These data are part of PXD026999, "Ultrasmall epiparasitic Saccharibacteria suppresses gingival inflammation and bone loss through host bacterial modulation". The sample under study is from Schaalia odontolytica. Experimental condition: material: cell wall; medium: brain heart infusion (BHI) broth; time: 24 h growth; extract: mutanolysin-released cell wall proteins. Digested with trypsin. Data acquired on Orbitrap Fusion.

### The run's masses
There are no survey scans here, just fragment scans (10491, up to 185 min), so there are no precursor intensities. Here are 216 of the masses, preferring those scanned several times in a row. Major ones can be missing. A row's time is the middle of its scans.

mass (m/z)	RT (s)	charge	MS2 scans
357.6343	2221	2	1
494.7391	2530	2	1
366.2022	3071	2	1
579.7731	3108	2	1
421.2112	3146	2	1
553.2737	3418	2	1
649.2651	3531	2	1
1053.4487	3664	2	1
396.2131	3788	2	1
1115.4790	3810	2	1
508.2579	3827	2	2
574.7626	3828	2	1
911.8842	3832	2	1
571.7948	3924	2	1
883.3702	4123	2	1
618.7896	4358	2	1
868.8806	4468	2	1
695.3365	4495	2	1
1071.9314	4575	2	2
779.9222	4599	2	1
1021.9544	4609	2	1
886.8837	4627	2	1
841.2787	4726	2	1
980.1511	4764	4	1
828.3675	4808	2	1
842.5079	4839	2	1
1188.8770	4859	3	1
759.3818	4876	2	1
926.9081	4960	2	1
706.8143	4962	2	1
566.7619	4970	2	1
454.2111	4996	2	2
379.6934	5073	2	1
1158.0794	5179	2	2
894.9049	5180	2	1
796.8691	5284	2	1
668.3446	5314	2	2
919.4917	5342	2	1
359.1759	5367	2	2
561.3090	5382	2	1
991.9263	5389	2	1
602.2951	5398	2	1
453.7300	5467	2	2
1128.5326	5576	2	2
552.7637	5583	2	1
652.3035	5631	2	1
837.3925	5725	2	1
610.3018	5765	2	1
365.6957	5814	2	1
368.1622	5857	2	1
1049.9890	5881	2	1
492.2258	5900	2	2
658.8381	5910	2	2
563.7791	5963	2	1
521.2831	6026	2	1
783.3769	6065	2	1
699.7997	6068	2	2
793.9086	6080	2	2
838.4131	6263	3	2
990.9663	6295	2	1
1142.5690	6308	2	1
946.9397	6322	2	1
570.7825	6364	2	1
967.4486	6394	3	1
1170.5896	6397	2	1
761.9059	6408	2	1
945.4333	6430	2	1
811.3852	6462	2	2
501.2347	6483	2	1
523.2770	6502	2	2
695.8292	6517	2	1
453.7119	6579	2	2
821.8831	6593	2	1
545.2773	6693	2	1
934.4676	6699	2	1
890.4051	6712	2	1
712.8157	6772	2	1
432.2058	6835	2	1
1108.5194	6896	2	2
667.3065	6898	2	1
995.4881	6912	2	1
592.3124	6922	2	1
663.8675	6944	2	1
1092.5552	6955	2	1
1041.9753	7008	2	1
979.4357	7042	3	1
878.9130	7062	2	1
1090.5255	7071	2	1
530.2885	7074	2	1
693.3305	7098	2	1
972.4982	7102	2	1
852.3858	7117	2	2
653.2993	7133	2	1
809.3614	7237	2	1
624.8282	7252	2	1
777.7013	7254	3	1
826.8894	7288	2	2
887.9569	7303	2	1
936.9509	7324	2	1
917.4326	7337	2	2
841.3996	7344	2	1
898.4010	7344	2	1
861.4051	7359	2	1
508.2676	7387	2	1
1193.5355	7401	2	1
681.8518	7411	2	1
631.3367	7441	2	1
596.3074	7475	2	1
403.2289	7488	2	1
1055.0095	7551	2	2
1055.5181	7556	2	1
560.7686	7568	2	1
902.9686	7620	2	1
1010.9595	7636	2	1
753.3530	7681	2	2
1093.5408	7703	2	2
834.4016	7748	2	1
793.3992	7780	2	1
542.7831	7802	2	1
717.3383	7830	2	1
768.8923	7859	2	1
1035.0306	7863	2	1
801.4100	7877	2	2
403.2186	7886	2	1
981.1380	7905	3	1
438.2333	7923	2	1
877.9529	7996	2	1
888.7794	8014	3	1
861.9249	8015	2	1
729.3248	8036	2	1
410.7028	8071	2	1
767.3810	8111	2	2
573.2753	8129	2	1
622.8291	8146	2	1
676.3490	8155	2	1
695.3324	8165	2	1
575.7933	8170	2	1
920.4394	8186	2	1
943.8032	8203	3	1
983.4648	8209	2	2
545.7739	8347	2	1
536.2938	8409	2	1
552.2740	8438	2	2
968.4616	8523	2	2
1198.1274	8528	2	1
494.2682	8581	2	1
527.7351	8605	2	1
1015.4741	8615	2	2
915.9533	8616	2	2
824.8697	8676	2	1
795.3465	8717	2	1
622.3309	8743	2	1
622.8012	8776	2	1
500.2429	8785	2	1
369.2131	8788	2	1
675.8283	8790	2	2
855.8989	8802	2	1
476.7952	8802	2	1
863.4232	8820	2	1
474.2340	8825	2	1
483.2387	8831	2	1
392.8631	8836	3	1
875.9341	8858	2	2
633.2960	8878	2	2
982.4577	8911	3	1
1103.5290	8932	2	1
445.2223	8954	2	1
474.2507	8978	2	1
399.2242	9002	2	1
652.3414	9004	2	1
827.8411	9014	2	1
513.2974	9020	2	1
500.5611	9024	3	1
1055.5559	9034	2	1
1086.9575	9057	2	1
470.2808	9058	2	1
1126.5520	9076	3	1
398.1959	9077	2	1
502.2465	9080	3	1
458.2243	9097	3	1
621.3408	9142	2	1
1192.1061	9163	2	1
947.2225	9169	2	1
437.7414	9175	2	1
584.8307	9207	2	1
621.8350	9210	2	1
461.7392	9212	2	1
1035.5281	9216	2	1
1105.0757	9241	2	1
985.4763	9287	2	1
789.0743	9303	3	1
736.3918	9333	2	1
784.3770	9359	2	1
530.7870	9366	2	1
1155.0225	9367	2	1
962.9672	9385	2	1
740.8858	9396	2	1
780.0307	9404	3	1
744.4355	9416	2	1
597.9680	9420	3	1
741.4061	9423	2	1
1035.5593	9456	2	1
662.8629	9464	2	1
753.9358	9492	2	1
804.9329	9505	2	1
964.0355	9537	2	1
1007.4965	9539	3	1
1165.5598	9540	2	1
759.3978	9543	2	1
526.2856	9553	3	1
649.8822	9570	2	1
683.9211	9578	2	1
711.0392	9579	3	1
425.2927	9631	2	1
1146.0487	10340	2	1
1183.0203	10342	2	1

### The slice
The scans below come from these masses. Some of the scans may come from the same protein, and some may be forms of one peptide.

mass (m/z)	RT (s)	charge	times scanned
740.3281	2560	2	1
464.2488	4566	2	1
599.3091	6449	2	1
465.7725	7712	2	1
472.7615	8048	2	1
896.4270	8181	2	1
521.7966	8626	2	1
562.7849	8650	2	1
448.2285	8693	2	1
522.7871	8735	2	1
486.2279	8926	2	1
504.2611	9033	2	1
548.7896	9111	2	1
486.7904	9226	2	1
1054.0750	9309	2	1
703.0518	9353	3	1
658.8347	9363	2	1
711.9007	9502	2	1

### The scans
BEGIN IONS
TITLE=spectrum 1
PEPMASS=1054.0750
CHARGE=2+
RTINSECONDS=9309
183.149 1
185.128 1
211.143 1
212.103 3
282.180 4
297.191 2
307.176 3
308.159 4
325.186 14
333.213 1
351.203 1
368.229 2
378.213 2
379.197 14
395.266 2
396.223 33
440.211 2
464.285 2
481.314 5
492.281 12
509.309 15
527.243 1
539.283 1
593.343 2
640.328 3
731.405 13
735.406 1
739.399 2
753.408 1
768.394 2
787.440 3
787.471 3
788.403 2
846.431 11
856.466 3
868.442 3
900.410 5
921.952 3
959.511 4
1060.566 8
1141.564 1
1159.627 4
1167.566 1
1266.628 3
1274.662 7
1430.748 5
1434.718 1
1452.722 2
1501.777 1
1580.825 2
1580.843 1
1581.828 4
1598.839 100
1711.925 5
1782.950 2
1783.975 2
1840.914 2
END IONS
Putative peptide: NPIAIPAGVDVTIDGQNVSVK (prob. 0.99)
Source protein: Large ribosomal subunit protein uL6 (rplF, A0A0V8RY56)
Fragment annotation: 333.213 [y3] | 731.405 [y7] | 846.431 [y8] | 959.511 [y9] | 1060.566 [y10] | 1159.627 [y11] | 1274.662 [y12] | 1430.748 [y14] | 1501.777 [y15] | 1598.839 [y16] | 1711.925 [y17] | 856.466 [y17^2] | 1782.950 [y18] | 212.103 [b2] | 325.186 [b3] | 396.223 [b4] | 509.309 [b5] | 1580.825 [y16-H2O] | 307.176 [b3-H2O] | 308.159 [b3-NH3] | 378.213 [b4-H2O] | 379.197 [b4-NH3] | 492.281 [b5-NH3] | 297.191 [a3] | 368.229 [a4] | 481.314 [a5] | 183.149 [int(PI-CO)] | 185.128 [int(IA)] | 211.143 [int(PI)] | 282.180 [int(PIA)] | 395.266 [int(PIAI)] | 440.211 [int(PAGVD)] | 539.283 [int(PAGVDV)] | 1581.828 [y16-H2O+i]

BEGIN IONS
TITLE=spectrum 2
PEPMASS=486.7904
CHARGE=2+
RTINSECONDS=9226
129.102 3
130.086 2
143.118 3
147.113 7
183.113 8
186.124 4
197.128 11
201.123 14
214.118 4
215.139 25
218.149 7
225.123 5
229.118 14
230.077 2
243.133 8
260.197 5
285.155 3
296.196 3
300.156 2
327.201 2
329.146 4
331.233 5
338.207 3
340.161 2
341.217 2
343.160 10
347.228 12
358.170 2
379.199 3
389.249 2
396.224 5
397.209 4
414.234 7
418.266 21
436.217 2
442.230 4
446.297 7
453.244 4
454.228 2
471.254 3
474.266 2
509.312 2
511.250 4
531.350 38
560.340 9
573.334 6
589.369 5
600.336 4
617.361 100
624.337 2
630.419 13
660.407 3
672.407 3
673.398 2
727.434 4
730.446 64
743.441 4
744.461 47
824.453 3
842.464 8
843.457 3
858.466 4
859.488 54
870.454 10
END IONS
Putative peptide: LDNVISLAK (prob. 0.99)
Source protein: Glycine--tRNA ligase (glyQS, A0A0V8RSJ9)
Fragment annotation: 147.113 [y1] | 218.149 [y2] | 331.233 [y3] | 418.266 [y4] | 531.350 [y5] | 630.419 [y6] | 744.461 [y7] | 859.488 [y8] | 229.118 [b2] | 343.160 [b3] | 442.230 [b4] | 129.102 [y1-H2O] | 130.086 [y1-NH3] | 727.434 [y7-NH3] | 842.464 [y8-NH3] | 624.337 [b6-H2O] | 201.123 [a2] | 414.234 [a4] | 327.201 [int(NVI)] | 329.146 [int(DNV)]

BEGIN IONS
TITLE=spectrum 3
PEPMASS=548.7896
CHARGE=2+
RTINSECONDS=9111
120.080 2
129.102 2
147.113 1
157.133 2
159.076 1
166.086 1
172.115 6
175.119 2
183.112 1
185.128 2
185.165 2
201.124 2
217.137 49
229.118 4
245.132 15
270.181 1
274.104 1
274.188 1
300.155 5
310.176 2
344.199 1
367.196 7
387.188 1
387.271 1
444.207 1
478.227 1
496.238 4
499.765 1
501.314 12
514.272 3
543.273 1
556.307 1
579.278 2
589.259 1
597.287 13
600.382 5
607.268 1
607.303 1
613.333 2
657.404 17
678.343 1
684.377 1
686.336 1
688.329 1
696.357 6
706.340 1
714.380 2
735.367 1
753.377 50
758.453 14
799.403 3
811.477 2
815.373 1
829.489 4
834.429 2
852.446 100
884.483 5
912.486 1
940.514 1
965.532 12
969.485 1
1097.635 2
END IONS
Putative peptide: MIVGVTEGYK (prob. 0.99)
Source protein: Large ribosomal subunit protein uL6 (rplF, A0A0V8RY56)
Fragment annotation: 147.113 [y1] | 310.176 [y2] | 367.196 [y3] | 496.238 [y4] | 597.287 [y5] | 696.357 [y6] | 753.377 [y7] | 852.446 [y8] | 965.532 [y9] | 245.132 [b2] | 344.199 [b3] | 129.102 [y1-H2O] | 478.227 [y4-H2O] | 579.278 [y5-H2O] | 678.343 [y6-H2O] | 735.367 [y7-H2O] | 834.429 [y8-H2O] | 217.137 [a2] | 183.112 [int(VT-H2O)] | 201.124 [int(VT)] | 270.181 [int(IVG)] | 387.188 [int(GVTE)]

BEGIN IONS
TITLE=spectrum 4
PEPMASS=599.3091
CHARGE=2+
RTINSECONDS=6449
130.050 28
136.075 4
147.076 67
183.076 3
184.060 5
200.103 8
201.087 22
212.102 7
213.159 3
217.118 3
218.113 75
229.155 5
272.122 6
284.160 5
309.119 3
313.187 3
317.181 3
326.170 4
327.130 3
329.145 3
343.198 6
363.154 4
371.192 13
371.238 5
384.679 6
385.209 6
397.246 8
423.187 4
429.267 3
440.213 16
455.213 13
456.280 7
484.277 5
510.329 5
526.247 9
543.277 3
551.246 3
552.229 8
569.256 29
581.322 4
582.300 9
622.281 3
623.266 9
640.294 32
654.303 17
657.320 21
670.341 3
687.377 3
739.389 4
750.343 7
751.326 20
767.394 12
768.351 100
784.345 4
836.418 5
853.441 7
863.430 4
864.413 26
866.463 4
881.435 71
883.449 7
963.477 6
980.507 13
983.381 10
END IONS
Putative peptide: NPDLEAQLVAQ (prob. 0.99)
Source protein: Small ribosomal subunit protein uS3 (rpsC, A0A0V8RY36)
Fragment annotation: 147.076 [y1] | 218.113 [y2] | 317.181 [y3] | 212.102 [b2] | 327.130 [b3] | 440.213 [b4] | 569.256 [b5] | 640.294 [b6] | 768.351 [b7] | 881.435 [b8] | 980.507 [b9] | 130.050 [y1-NH3] | 200.103 [y2-H2O] | 201.087 [y2-NH3] | 309.119 [b3-H2O] | 423.187 [b4-NH3] | 551.246 [b5-H2O] | 552.229 [b5-NH3] | 622.281 [b6-H2O] | 623.266 [b6-NH3] | 750.343 [b7-H2O] | 751.326 [b7-NH3] | 863.430 [b8-H2O] | 864.413 [b8-NH3] | 963.477 [b9-NH3] | 853.441 [a8] | 213.159 [int(LV)] | 313.187 [int(AQL)] | 326.170 [int(PDL)] | 329.145 [int(EAQ)] | 455.213 [int(PDLE)] | 526.247 [int(PDLEA)] | 654.303 [int(PDLEAQ)]

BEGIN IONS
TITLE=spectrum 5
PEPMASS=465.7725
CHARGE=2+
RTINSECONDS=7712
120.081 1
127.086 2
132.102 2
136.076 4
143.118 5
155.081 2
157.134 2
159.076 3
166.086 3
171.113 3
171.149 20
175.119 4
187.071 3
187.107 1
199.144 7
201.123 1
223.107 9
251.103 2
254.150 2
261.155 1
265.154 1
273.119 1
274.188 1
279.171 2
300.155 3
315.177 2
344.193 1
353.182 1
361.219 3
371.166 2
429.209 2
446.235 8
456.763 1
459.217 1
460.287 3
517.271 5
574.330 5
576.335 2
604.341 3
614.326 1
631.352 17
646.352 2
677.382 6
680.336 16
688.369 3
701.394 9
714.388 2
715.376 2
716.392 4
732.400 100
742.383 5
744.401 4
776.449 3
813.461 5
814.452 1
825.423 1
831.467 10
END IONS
Putative peptide: VVTGNVSVR (prob. 0.99)
Source protein: DUF2505 family protein (FOC40_04490, A0A857A885)
Fragment annotation: 175.119 [y1] | 274.188 [y2] | 361.219 [y3] | 460.287 [y4] | 574.330 [y5] | 631.352 [y6] | 732.400 [y7] | 831.467 [y8] | 199.144 [b2] | 344.193 [y3-NH3] | 614.326 [y6-NH3] | 714.388 [y7-H2O] | 715.376 [y7-NH3] | 813.461 [y8-H2O] | 171.149 [a2] | 456.763 [p-H2O^2] | 159.076 [int(TG)] | 187.107 [int(VS)] | 201.123 [int(VT)] | 273.119 [int(TGN)]

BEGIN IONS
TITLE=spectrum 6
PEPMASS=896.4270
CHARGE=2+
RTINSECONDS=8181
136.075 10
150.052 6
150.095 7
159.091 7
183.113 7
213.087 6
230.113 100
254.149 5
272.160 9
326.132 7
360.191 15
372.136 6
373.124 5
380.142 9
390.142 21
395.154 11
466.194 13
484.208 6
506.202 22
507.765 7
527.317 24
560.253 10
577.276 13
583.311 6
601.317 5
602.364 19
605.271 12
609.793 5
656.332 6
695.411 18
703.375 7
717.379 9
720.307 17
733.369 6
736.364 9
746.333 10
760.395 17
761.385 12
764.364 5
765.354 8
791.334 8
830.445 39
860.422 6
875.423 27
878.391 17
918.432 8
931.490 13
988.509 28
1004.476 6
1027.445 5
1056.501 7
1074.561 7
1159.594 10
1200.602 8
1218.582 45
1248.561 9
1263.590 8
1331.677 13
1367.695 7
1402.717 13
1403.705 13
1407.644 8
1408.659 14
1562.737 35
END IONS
Putative peptide: KGVEESSLTTADIAC[Carbamidomethyl]PN (prob. 0.80)
Source protein: Glycine--tRNA ligase (glyQS, A0A0V8RSJ9), if the peptide is right
Fragment annotation: 230.113 [y2] | 390.142 [y3] | 931.490 [b9] | 1218.582 [b12] | 609.793 [b12^2] | 1331.677 [b13] | 1402.717 [b14] | 1562.737 [b15] | 213.087 [y2-NH3] | 372.136 [y3-H2O] | 373.124 [y3-NH3] | 507.765 [b10-H2O^2]

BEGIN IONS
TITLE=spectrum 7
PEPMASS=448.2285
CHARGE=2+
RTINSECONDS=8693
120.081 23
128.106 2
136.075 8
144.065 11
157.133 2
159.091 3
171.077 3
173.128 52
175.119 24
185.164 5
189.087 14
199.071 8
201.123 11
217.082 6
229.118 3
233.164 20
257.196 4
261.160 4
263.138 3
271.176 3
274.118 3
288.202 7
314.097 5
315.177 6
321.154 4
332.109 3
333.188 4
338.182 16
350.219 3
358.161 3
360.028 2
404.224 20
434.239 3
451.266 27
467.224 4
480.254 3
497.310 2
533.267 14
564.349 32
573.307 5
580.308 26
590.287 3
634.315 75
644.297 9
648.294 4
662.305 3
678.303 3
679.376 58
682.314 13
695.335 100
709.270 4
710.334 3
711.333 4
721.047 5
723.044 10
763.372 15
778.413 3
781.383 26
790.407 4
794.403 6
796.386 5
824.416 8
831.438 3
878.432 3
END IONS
Putative peptide: TVDLEYR (prob. 0.99)
Source protein: Glycine--tRNA ligase (glyQS, A0A0V8RSJ9)
Fragment annotation: 175.119 [y1] | 338.182 [y2] | 467.224 [y3] | 580.308 [y4] | 695.335 [y5] | 794.403 [y6] | 201.123 [b2] | 321.154 [y2-NH3] | 678.303 [y5-NH3] | 173.128 [a2] | 358.161 [int(DLE)] | 136.075 [immonium Y]

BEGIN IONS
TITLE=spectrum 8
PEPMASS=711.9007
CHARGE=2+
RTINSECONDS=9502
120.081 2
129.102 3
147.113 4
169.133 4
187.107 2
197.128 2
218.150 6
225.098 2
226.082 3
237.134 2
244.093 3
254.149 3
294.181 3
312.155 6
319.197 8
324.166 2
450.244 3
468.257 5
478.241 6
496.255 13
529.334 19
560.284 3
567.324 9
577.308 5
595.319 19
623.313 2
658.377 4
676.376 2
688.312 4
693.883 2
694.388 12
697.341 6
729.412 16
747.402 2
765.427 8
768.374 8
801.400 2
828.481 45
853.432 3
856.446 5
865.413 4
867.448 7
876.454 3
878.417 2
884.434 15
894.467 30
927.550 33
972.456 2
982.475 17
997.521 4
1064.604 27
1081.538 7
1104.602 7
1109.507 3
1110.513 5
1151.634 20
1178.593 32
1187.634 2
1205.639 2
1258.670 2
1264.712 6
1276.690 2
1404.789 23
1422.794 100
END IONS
Putative peptide: GTLSHVVAEPITAK (prob. 0.99)
Source protein: Large ribosomal subunit protein uL6 (rplF, A0A0V8RY56)
Fragment annotation: 147.113 [y1] | 218.150 [y2] | 319.197 [y3] | 529.334 [y5] | 658.377 [y6] | 729.412 [y7] | 828.481 [y8] | 927.550 [y9] | 1064.604 [y10] | 1151.634 [y11] | 496.255 [b5] | 595.319 [b6] | 694.388 [b7] | 765.427 [b8] | 894.467 [b9] | 1104.602 [b11] | 1205.639 [b12] | 1276.690 [b13] | 129.102 [y1-H2O] | 567.324 [y11-H2O^2] | 254.149 [b3-H2O] | 478.241 [b5-H2O] | 577.308 [b6-H2O] | 676.376 [b7-H2O] | 876.454 [b9-H2O] | 1187.634 [b12-H2O] | 1258.670 [b13-H2O] | 468.257 [a5] | 1422.794 [p] | 225.098 [int(SH)] | 237.134 [int(HV)] | 324.166 [int(SHV)]

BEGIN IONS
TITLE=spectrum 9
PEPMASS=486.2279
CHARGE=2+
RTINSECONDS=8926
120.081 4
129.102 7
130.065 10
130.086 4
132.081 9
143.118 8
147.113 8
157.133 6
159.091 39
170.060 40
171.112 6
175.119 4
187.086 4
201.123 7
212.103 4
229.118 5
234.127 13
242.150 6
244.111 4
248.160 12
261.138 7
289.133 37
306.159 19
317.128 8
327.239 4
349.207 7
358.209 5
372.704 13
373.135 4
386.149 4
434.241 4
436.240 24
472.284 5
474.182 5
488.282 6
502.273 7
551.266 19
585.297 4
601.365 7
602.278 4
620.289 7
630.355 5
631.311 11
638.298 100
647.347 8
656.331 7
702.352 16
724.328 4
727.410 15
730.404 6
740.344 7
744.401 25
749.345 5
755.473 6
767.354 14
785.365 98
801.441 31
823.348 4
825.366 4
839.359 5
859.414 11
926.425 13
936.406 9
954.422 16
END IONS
Putative peptide: WFSDSTTK (prob. 0.99)
Source protein: Small ribosomal subunit protein uS3 (rpsC, A0A0V8RY36)
Fragment annotation: 147.113 [y1] | 248.160 [y2] | 349.207 [y3] | 436.240 [y4] | 551.266 [y5] | 638.298 [y6] | 785.365 [y7] | 129.102 [y1-H2O] | 130.086 [y1-NH3] | 620.289 [y6-H2O] | 767.354 [y7-H2O] | 306.159 [a2] | 120.081 [immonium F] | 159.091 [immonium W]

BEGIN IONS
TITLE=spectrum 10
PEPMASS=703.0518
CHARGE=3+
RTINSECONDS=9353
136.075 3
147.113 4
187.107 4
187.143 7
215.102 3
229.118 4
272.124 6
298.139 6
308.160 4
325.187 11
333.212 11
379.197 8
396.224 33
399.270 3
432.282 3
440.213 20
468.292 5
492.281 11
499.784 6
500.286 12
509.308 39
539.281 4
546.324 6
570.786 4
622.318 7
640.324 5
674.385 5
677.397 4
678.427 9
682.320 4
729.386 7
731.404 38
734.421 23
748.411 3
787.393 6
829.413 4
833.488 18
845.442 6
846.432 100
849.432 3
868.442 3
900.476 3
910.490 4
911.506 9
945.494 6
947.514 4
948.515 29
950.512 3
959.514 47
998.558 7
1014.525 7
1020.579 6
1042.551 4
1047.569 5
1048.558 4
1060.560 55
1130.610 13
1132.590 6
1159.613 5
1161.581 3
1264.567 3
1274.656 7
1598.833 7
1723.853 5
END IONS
Same neutral mass as scan 1, at another charge. The peaks in common include scan 1's b5, y3, y7, y8, y9, y10, y12 and y16.
Putative peptide: NPIAIPAGVDVTIDGQNVSVK (prob. 0.99)
Source protein: Large ribosomal subunit protein uL6 (rplF, A0A0V8RY56)
Fragment annotation: 147.113 [y1] | 333.212 [y3] | 432.282 [y4] | 546.324 [y5] | 674.385 [y6] | 731.404 [y7] | 846.432 [y8] | 959.514 [y9] | 1060.560 [y10] | 1274.656 [y12] | 1598.833 [y16] | 325.187 [b3] | 396.224 [b4] | 509.308 [b5] | 677.397 [b7] | 734.421 [b8] | 833.488 [b9] | 948.515 [b10] | 1042.551 [y10-H2O] | 308.160 [b3-NH3] | 379.197 [b4-NH3] | 492.281 [b5-NH3] | 1130.610 [b12-H2O] | 187.107 [int(VS)] | 215.102 [int(VD)] | 229.118 [int(ID)] | 272.124 [int(GVD)] | 440.213 [int(PAGVD)] | 539.281 [int(PAGVDV)]

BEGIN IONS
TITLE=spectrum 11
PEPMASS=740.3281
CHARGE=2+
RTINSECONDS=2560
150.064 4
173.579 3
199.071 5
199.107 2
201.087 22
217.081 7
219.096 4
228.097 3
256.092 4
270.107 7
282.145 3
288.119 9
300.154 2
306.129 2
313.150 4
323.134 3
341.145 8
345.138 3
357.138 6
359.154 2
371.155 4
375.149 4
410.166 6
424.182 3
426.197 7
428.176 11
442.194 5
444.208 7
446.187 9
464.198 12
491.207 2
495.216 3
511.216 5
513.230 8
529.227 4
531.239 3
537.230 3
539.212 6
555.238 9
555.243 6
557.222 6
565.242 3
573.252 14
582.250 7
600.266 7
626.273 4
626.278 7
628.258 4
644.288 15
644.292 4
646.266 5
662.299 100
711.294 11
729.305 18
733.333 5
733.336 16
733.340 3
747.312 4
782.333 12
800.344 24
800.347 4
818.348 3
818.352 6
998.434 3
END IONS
Putative peptide: EASASEATAPTTGSEA (prob. 0.99)
Source protein: Small ribosomal subunit protein uS3 (rpsC, A0A0V8RY36)
Fragment annotation: 219.096 [y2] | 306.129 [y3] | 464.198 [y5] | 565.242 [y6] | 662.299 [y7] | 733.336 [y8] | 201.087 [b2] | 288.119 [b3] | 359.154 [b4] | 446.187 [b5] | 646.266 [b7] | 747.312 [b8] | 818.352 [b9] | 345.138 [y4-H2O] | 644.288 [y7-H2O] | 270.107 [b3-H2O] | 341.145 [b4-H2O] | 428.176 [b5-H2O] | 557.222 [b6-H2O] | 628.258 [b7-H2O] | 729.305 [b8-H2O] | 800.344 [b9-H2O] | 998.434 [b11-H2O] | 199.071 [int(SE-H2O)] | 199.107 [int(PT)] | 217.081 [int(SE)] | 282.145 [int(PTT-H2O)] | 300.154 [int(PTT)] | 375.149 [int(SASE)] | 444.208 [int(PTTGS)] | 573.252 [int(PTTGSE)]

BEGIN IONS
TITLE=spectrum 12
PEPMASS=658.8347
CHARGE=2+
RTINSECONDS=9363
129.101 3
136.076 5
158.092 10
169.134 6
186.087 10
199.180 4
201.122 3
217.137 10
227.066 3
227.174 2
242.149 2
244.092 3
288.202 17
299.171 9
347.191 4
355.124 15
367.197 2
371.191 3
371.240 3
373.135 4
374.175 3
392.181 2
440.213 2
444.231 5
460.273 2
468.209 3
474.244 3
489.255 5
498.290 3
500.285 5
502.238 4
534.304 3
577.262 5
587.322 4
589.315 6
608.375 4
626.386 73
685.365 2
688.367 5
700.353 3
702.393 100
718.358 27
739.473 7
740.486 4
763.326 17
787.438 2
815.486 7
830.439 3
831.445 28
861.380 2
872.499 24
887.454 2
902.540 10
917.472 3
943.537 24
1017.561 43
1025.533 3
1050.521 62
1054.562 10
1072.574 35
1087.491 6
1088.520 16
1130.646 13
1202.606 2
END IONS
Putative peptide: EDQLIEELAEK (prob. 0.95)
Source protein: Glycine--tRNA ligase (glyQS, A0A0V8RSJ9)
Fragment annotation: 347.191 [y3] | 460.273 [y4] | 589.315 [y5] | 718.358 [y6] | 831.445 [y7] | 1072.574 [y9] | 373.135 [b3] | 129.101 [y1-H2O] | 700.353 [y6-H2O] | 1054.562 [y9-H2O] | 227.066 [b2-H2O] | 355.124 [b3-H2O] | 468.209 [b4-H2O]

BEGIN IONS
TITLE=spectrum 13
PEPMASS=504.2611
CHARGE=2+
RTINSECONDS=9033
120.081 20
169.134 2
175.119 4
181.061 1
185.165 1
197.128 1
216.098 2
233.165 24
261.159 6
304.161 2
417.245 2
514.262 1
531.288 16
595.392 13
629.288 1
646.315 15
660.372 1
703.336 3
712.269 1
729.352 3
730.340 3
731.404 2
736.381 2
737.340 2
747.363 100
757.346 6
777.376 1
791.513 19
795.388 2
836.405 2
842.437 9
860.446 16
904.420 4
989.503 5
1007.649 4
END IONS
Putative peptide: FLTDNLER (prob. 0.99)
Source protein: Small ribosomal subunit protein uS3 (rpsC, A0A0V8RY36)
Fragment annotation: 175.119 [y1] | 304.161 [y2] | 417.245 [y3] | 531.288 [y4] | 646.315 [y5] | 747.363 [y6] | 860.446 [y7] | 261.159 [b2] | 514.262 [y4-NH3] | 629.288 [y5-NH3] | 729.352 [y6-H2O] | 730.340 [y6-NH3] | 842.437 [y7-H2O] | 233.165 [a2] | 120.081 [immonium F]

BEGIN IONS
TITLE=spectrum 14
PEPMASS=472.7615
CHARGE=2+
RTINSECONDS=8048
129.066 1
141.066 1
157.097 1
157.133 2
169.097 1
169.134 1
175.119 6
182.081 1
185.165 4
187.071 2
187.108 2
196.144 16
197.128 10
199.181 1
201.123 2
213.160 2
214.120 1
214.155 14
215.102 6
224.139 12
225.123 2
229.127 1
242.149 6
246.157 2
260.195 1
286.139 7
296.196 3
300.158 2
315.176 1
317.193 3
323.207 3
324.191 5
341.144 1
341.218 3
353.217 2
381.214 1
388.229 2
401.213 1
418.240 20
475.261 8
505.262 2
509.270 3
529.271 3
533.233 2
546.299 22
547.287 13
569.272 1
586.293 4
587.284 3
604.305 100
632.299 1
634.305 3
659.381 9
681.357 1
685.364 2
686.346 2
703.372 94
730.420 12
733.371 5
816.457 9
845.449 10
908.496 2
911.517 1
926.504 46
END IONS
Putative peptide: QLVGETAAR (prob. 0.99)
Source protein: Large ribosomal subunit protein uL6 (rplF, A0A0V8RY56)
Fragment annotation: 175.119 [y1] | 246.157 [y2] | 317.193 [y3] | 418.240 [y4] | 547.287 [y5] | 604.305 [y6] | 703.372 [y7] | 816.457 [y8] | 242.149 [b2] | 341.218 [b3] | 229.127 [y2-NH3] | 401.213 [y4-NH3] | 529.271 [y5-H2O] | 586.293 [y6-H2O] | 685.364 [y7-H2O] | 686.346 [y7-NH3] | 224.139 [b2-H2O] | 225.123 [b2-NH3] | 323.207 [b3-H2O] | 324.191 [b3-NH3] | 381.214 [b4-NH3] | 509.270 [b5-H2O] | 681.357 [b7-H2O] | 214.155 [a2] | 157.097 [int(VG)] | 185.165 [int(LV-CO)] | 187.071 [int(GE)] | 213.160 [int(LV)] | 286.139 [int(VGE)]

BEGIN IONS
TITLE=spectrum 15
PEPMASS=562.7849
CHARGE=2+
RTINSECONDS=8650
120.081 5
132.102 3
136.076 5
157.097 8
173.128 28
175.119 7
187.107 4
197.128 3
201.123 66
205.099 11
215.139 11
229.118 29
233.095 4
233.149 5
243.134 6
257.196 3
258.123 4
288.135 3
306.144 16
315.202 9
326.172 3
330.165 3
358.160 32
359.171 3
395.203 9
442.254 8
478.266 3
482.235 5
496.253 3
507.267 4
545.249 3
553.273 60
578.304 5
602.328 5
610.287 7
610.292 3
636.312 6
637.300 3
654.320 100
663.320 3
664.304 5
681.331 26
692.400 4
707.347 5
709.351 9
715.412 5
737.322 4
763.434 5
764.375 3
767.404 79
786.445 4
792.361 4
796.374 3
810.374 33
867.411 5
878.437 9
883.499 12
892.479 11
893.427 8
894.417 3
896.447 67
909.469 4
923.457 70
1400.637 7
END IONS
Putative peptide: DLEITGTGYR (prob. 0.99)
Source protein: Large ribosomal subunit protein uL6 (rplF, A0A0V8RY56)
Fragment annotation: 175.119 [y1] | 395.203 [y3] | 496.253 [y4] | 553.273 [y5] | 654.320 [y6] | 767.404 [y7] | 896.447 [y8] | 229.118 [b2] | 358.160 [b3] | 636.312 [y6-H2O] | 878.437 [y8-H2O] | 201.123 [a2] | 330.165 [a3] | 197.128 [int(IT-H2O)] | 215.139 [int(IT)] | 243.134 [int(LE)] | 136.076 [immonium Y]

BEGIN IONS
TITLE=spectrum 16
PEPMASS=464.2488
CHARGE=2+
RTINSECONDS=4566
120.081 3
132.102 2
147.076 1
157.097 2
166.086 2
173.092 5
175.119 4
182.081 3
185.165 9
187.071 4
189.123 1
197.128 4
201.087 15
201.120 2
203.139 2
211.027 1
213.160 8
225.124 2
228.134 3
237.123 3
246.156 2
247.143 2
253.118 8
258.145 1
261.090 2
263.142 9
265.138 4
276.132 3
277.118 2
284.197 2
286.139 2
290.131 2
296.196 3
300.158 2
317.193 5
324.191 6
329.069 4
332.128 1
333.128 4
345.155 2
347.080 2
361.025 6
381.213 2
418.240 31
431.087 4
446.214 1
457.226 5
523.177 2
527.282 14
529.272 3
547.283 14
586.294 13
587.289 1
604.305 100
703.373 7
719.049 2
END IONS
Relative to scan 14, the neutral mass is about 17.03 Da lighter. Shared peaks include scan 14's y1, y2, y3, y4, y5, y6 and y7. Shifted by that mass: that scan's b2 to 225.124, b3 to 324.191.
Putative peptide: [Gln->pyro-Glu]-QLVGETAAR (prob. 0.99)
Source protein: Large ribosomal subunit protein uL6 (rplF, A0A0V8RY56)
Fragment annotation: 175.119 [y1] | 246.156 [y2] | 317.193 [y3] | 418.240 [y4] | 547.283 [y5] | 604.305 [y6] | 703.373 [y7] | 225.124 [b2] | 324.191 [b3] | 381.213 [b4] | 529.272 [y5-H2O] | 265.138 [y5-H2O^2] | 586.294 [y6-H2O] | 197.128 [a2] | 296.196 [a3] | 157.097 [int(VG)] | 173.092 [int(TA)] | 185.165 [int(LV-CO)] | 187.071 [int(GE)] | 213.160 [int(LV)] | 286.139 [int(VGE)]

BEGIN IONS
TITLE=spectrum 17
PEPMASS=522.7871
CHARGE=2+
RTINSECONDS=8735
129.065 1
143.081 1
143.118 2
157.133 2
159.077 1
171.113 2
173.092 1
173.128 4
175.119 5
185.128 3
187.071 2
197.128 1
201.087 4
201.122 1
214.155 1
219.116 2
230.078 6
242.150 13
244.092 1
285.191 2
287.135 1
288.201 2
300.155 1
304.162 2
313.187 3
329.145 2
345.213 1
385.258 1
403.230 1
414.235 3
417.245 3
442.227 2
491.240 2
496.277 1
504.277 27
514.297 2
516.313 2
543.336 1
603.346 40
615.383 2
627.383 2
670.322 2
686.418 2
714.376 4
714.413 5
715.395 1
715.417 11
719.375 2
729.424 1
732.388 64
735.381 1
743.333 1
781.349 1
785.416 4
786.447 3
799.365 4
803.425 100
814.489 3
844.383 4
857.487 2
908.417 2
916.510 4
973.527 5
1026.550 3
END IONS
Putative peptide: AGIAEVSIER (prob. 0.99)
Source protein: Small ribosomal subunit protein uS3 (rpsC, A0A0V8RY36)
Fragment annotation: 175.119 [y1] | 304.162 [y2] | 417.245 [y3] | 504.277 [y4] | 603.346 [y5] | 732.388 [y6] | 803.425 [y7] | 916.510 [y8] | 973.527 [y9] | 129.065 [b2] | 242.150 [b3] | 313.187 [b4] | 442.227 [b5] | 287.135 [y2-NH3] | 714.376 [y6-H2O] | 785.416 [y7-H2O] | 214.155 [a3] | 285.191 [a4] | 414.235 [a5] | 143.118 [int(GI-CO)] | 157.133 [int(IA-CO)] | 171.113 [int(GI)] | 173.092 [int(AE-CO)] | 173.128 [int(SI-CO)] | 185.128 [int(IA)] | 201.087 [int(AE)] | 201.122 [int(SI)] | 300.155 [int(AEV)]

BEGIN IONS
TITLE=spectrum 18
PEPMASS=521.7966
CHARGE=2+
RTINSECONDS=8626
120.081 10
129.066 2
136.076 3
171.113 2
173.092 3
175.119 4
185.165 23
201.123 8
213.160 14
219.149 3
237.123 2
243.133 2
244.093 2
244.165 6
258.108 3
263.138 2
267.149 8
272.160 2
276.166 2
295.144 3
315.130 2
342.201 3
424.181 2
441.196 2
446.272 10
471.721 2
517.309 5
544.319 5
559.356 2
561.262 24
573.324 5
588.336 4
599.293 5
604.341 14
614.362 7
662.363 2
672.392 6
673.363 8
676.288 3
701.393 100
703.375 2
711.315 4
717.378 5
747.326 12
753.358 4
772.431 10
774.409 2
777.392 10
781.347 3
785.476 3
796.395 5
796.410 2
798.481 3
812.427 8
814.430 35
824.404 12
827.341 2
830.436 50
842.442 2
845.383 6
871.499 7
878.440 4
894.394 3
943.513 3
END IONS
Putative peptide: VIEPSAGLTR (prob. 0.99)
Source protein: Glycine--tRNA ligase (glyQS, A0A0V8RSJ9)
Fragment annotation: 175.119 [y1] | 276.166 [y2] | 446.272 [y4] | 517.309 [y5] | 604.341 [y6] | 701.393 [y7] | 830.436 [y8] | 943.513 [y9] | 213.160 [b2] | 342.201 [b3] | 812.427 [y8-H2O] | 185.165 [a2] | 129.066 [int(AG)] | 171.113 [int(GL)] | 243.133 [int(IE)] | 272.160 [int(GLT)]

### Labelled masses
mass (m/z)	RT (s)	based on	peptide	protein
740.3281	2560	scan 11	EASASEATAPTTGSEA	rpsC
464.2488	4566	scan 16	[Gln->pyro-Glu]-QLVGETAAR	rplF
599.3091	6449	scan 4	NPDLEAQLVAQ	rpsC
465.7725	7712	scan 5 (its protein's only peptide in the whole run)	VVTGNVSVR	DUF2505 family protein (A0A857A885) (rests on one peptide)
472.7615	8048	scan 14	QLVGETAAR	rplF
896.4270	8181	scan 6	KGVEESSLTTADIAC[Carbamidomethyl]PN (uncertain)	glyQS, if the peptide is right
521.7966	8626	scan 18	VIEPSAGLTR	glyQS
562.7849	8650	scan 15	DLEITGTGYR	rplF
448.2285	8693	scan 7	TVDLEYR	glyQS
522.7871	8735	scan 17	AGIAEVSIER	rpsC
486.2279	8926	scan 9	WFSDSTTK	rpsC
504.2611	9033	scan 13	FLTDNLER	rpsC
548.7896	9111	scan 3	MIVGVTEGYK	rplF
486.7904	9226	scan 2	LDNVISLAK	glyQS
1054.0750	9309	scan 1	NPIAIPAGVDVTIDGQNVSVK	rplF
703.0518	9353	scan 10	NPIAIPAGVDVTIDGQNVSVK	rplF
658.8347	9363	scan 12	EDQLIEELAEK	glyQS
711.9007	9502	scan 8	GTLSHVVAEPITAK	rplF

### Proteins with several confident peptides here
- Scans 1, 3, 8, 10, 14, 15 and 16: 5 peptides of Large ribosomal subunit protein uL6 (rplF, A0A0V8RY56). These scans cover residues 7-27, 31-44, 75-84, 86-95 and 141-149 of its 180 residues.
- Scans 2, 7, 12 and 18: 4 peptides of Glycine--tRNA ligase (glyQS, A0A0V8RSJ9). These scans cover residues 8-16, 102-112, 268-274 and 322-331 of its 462 residues. Scan 6 may belong here too.
- Scans 4, 9, 11, 13 and 17: 5 peptides of Small ribosomal subunit protein uS3 (rpsC, A0A0V8RY36). These scans cover residues 22-29, 46-63, 112-122 and 254-269 of its 269 residues.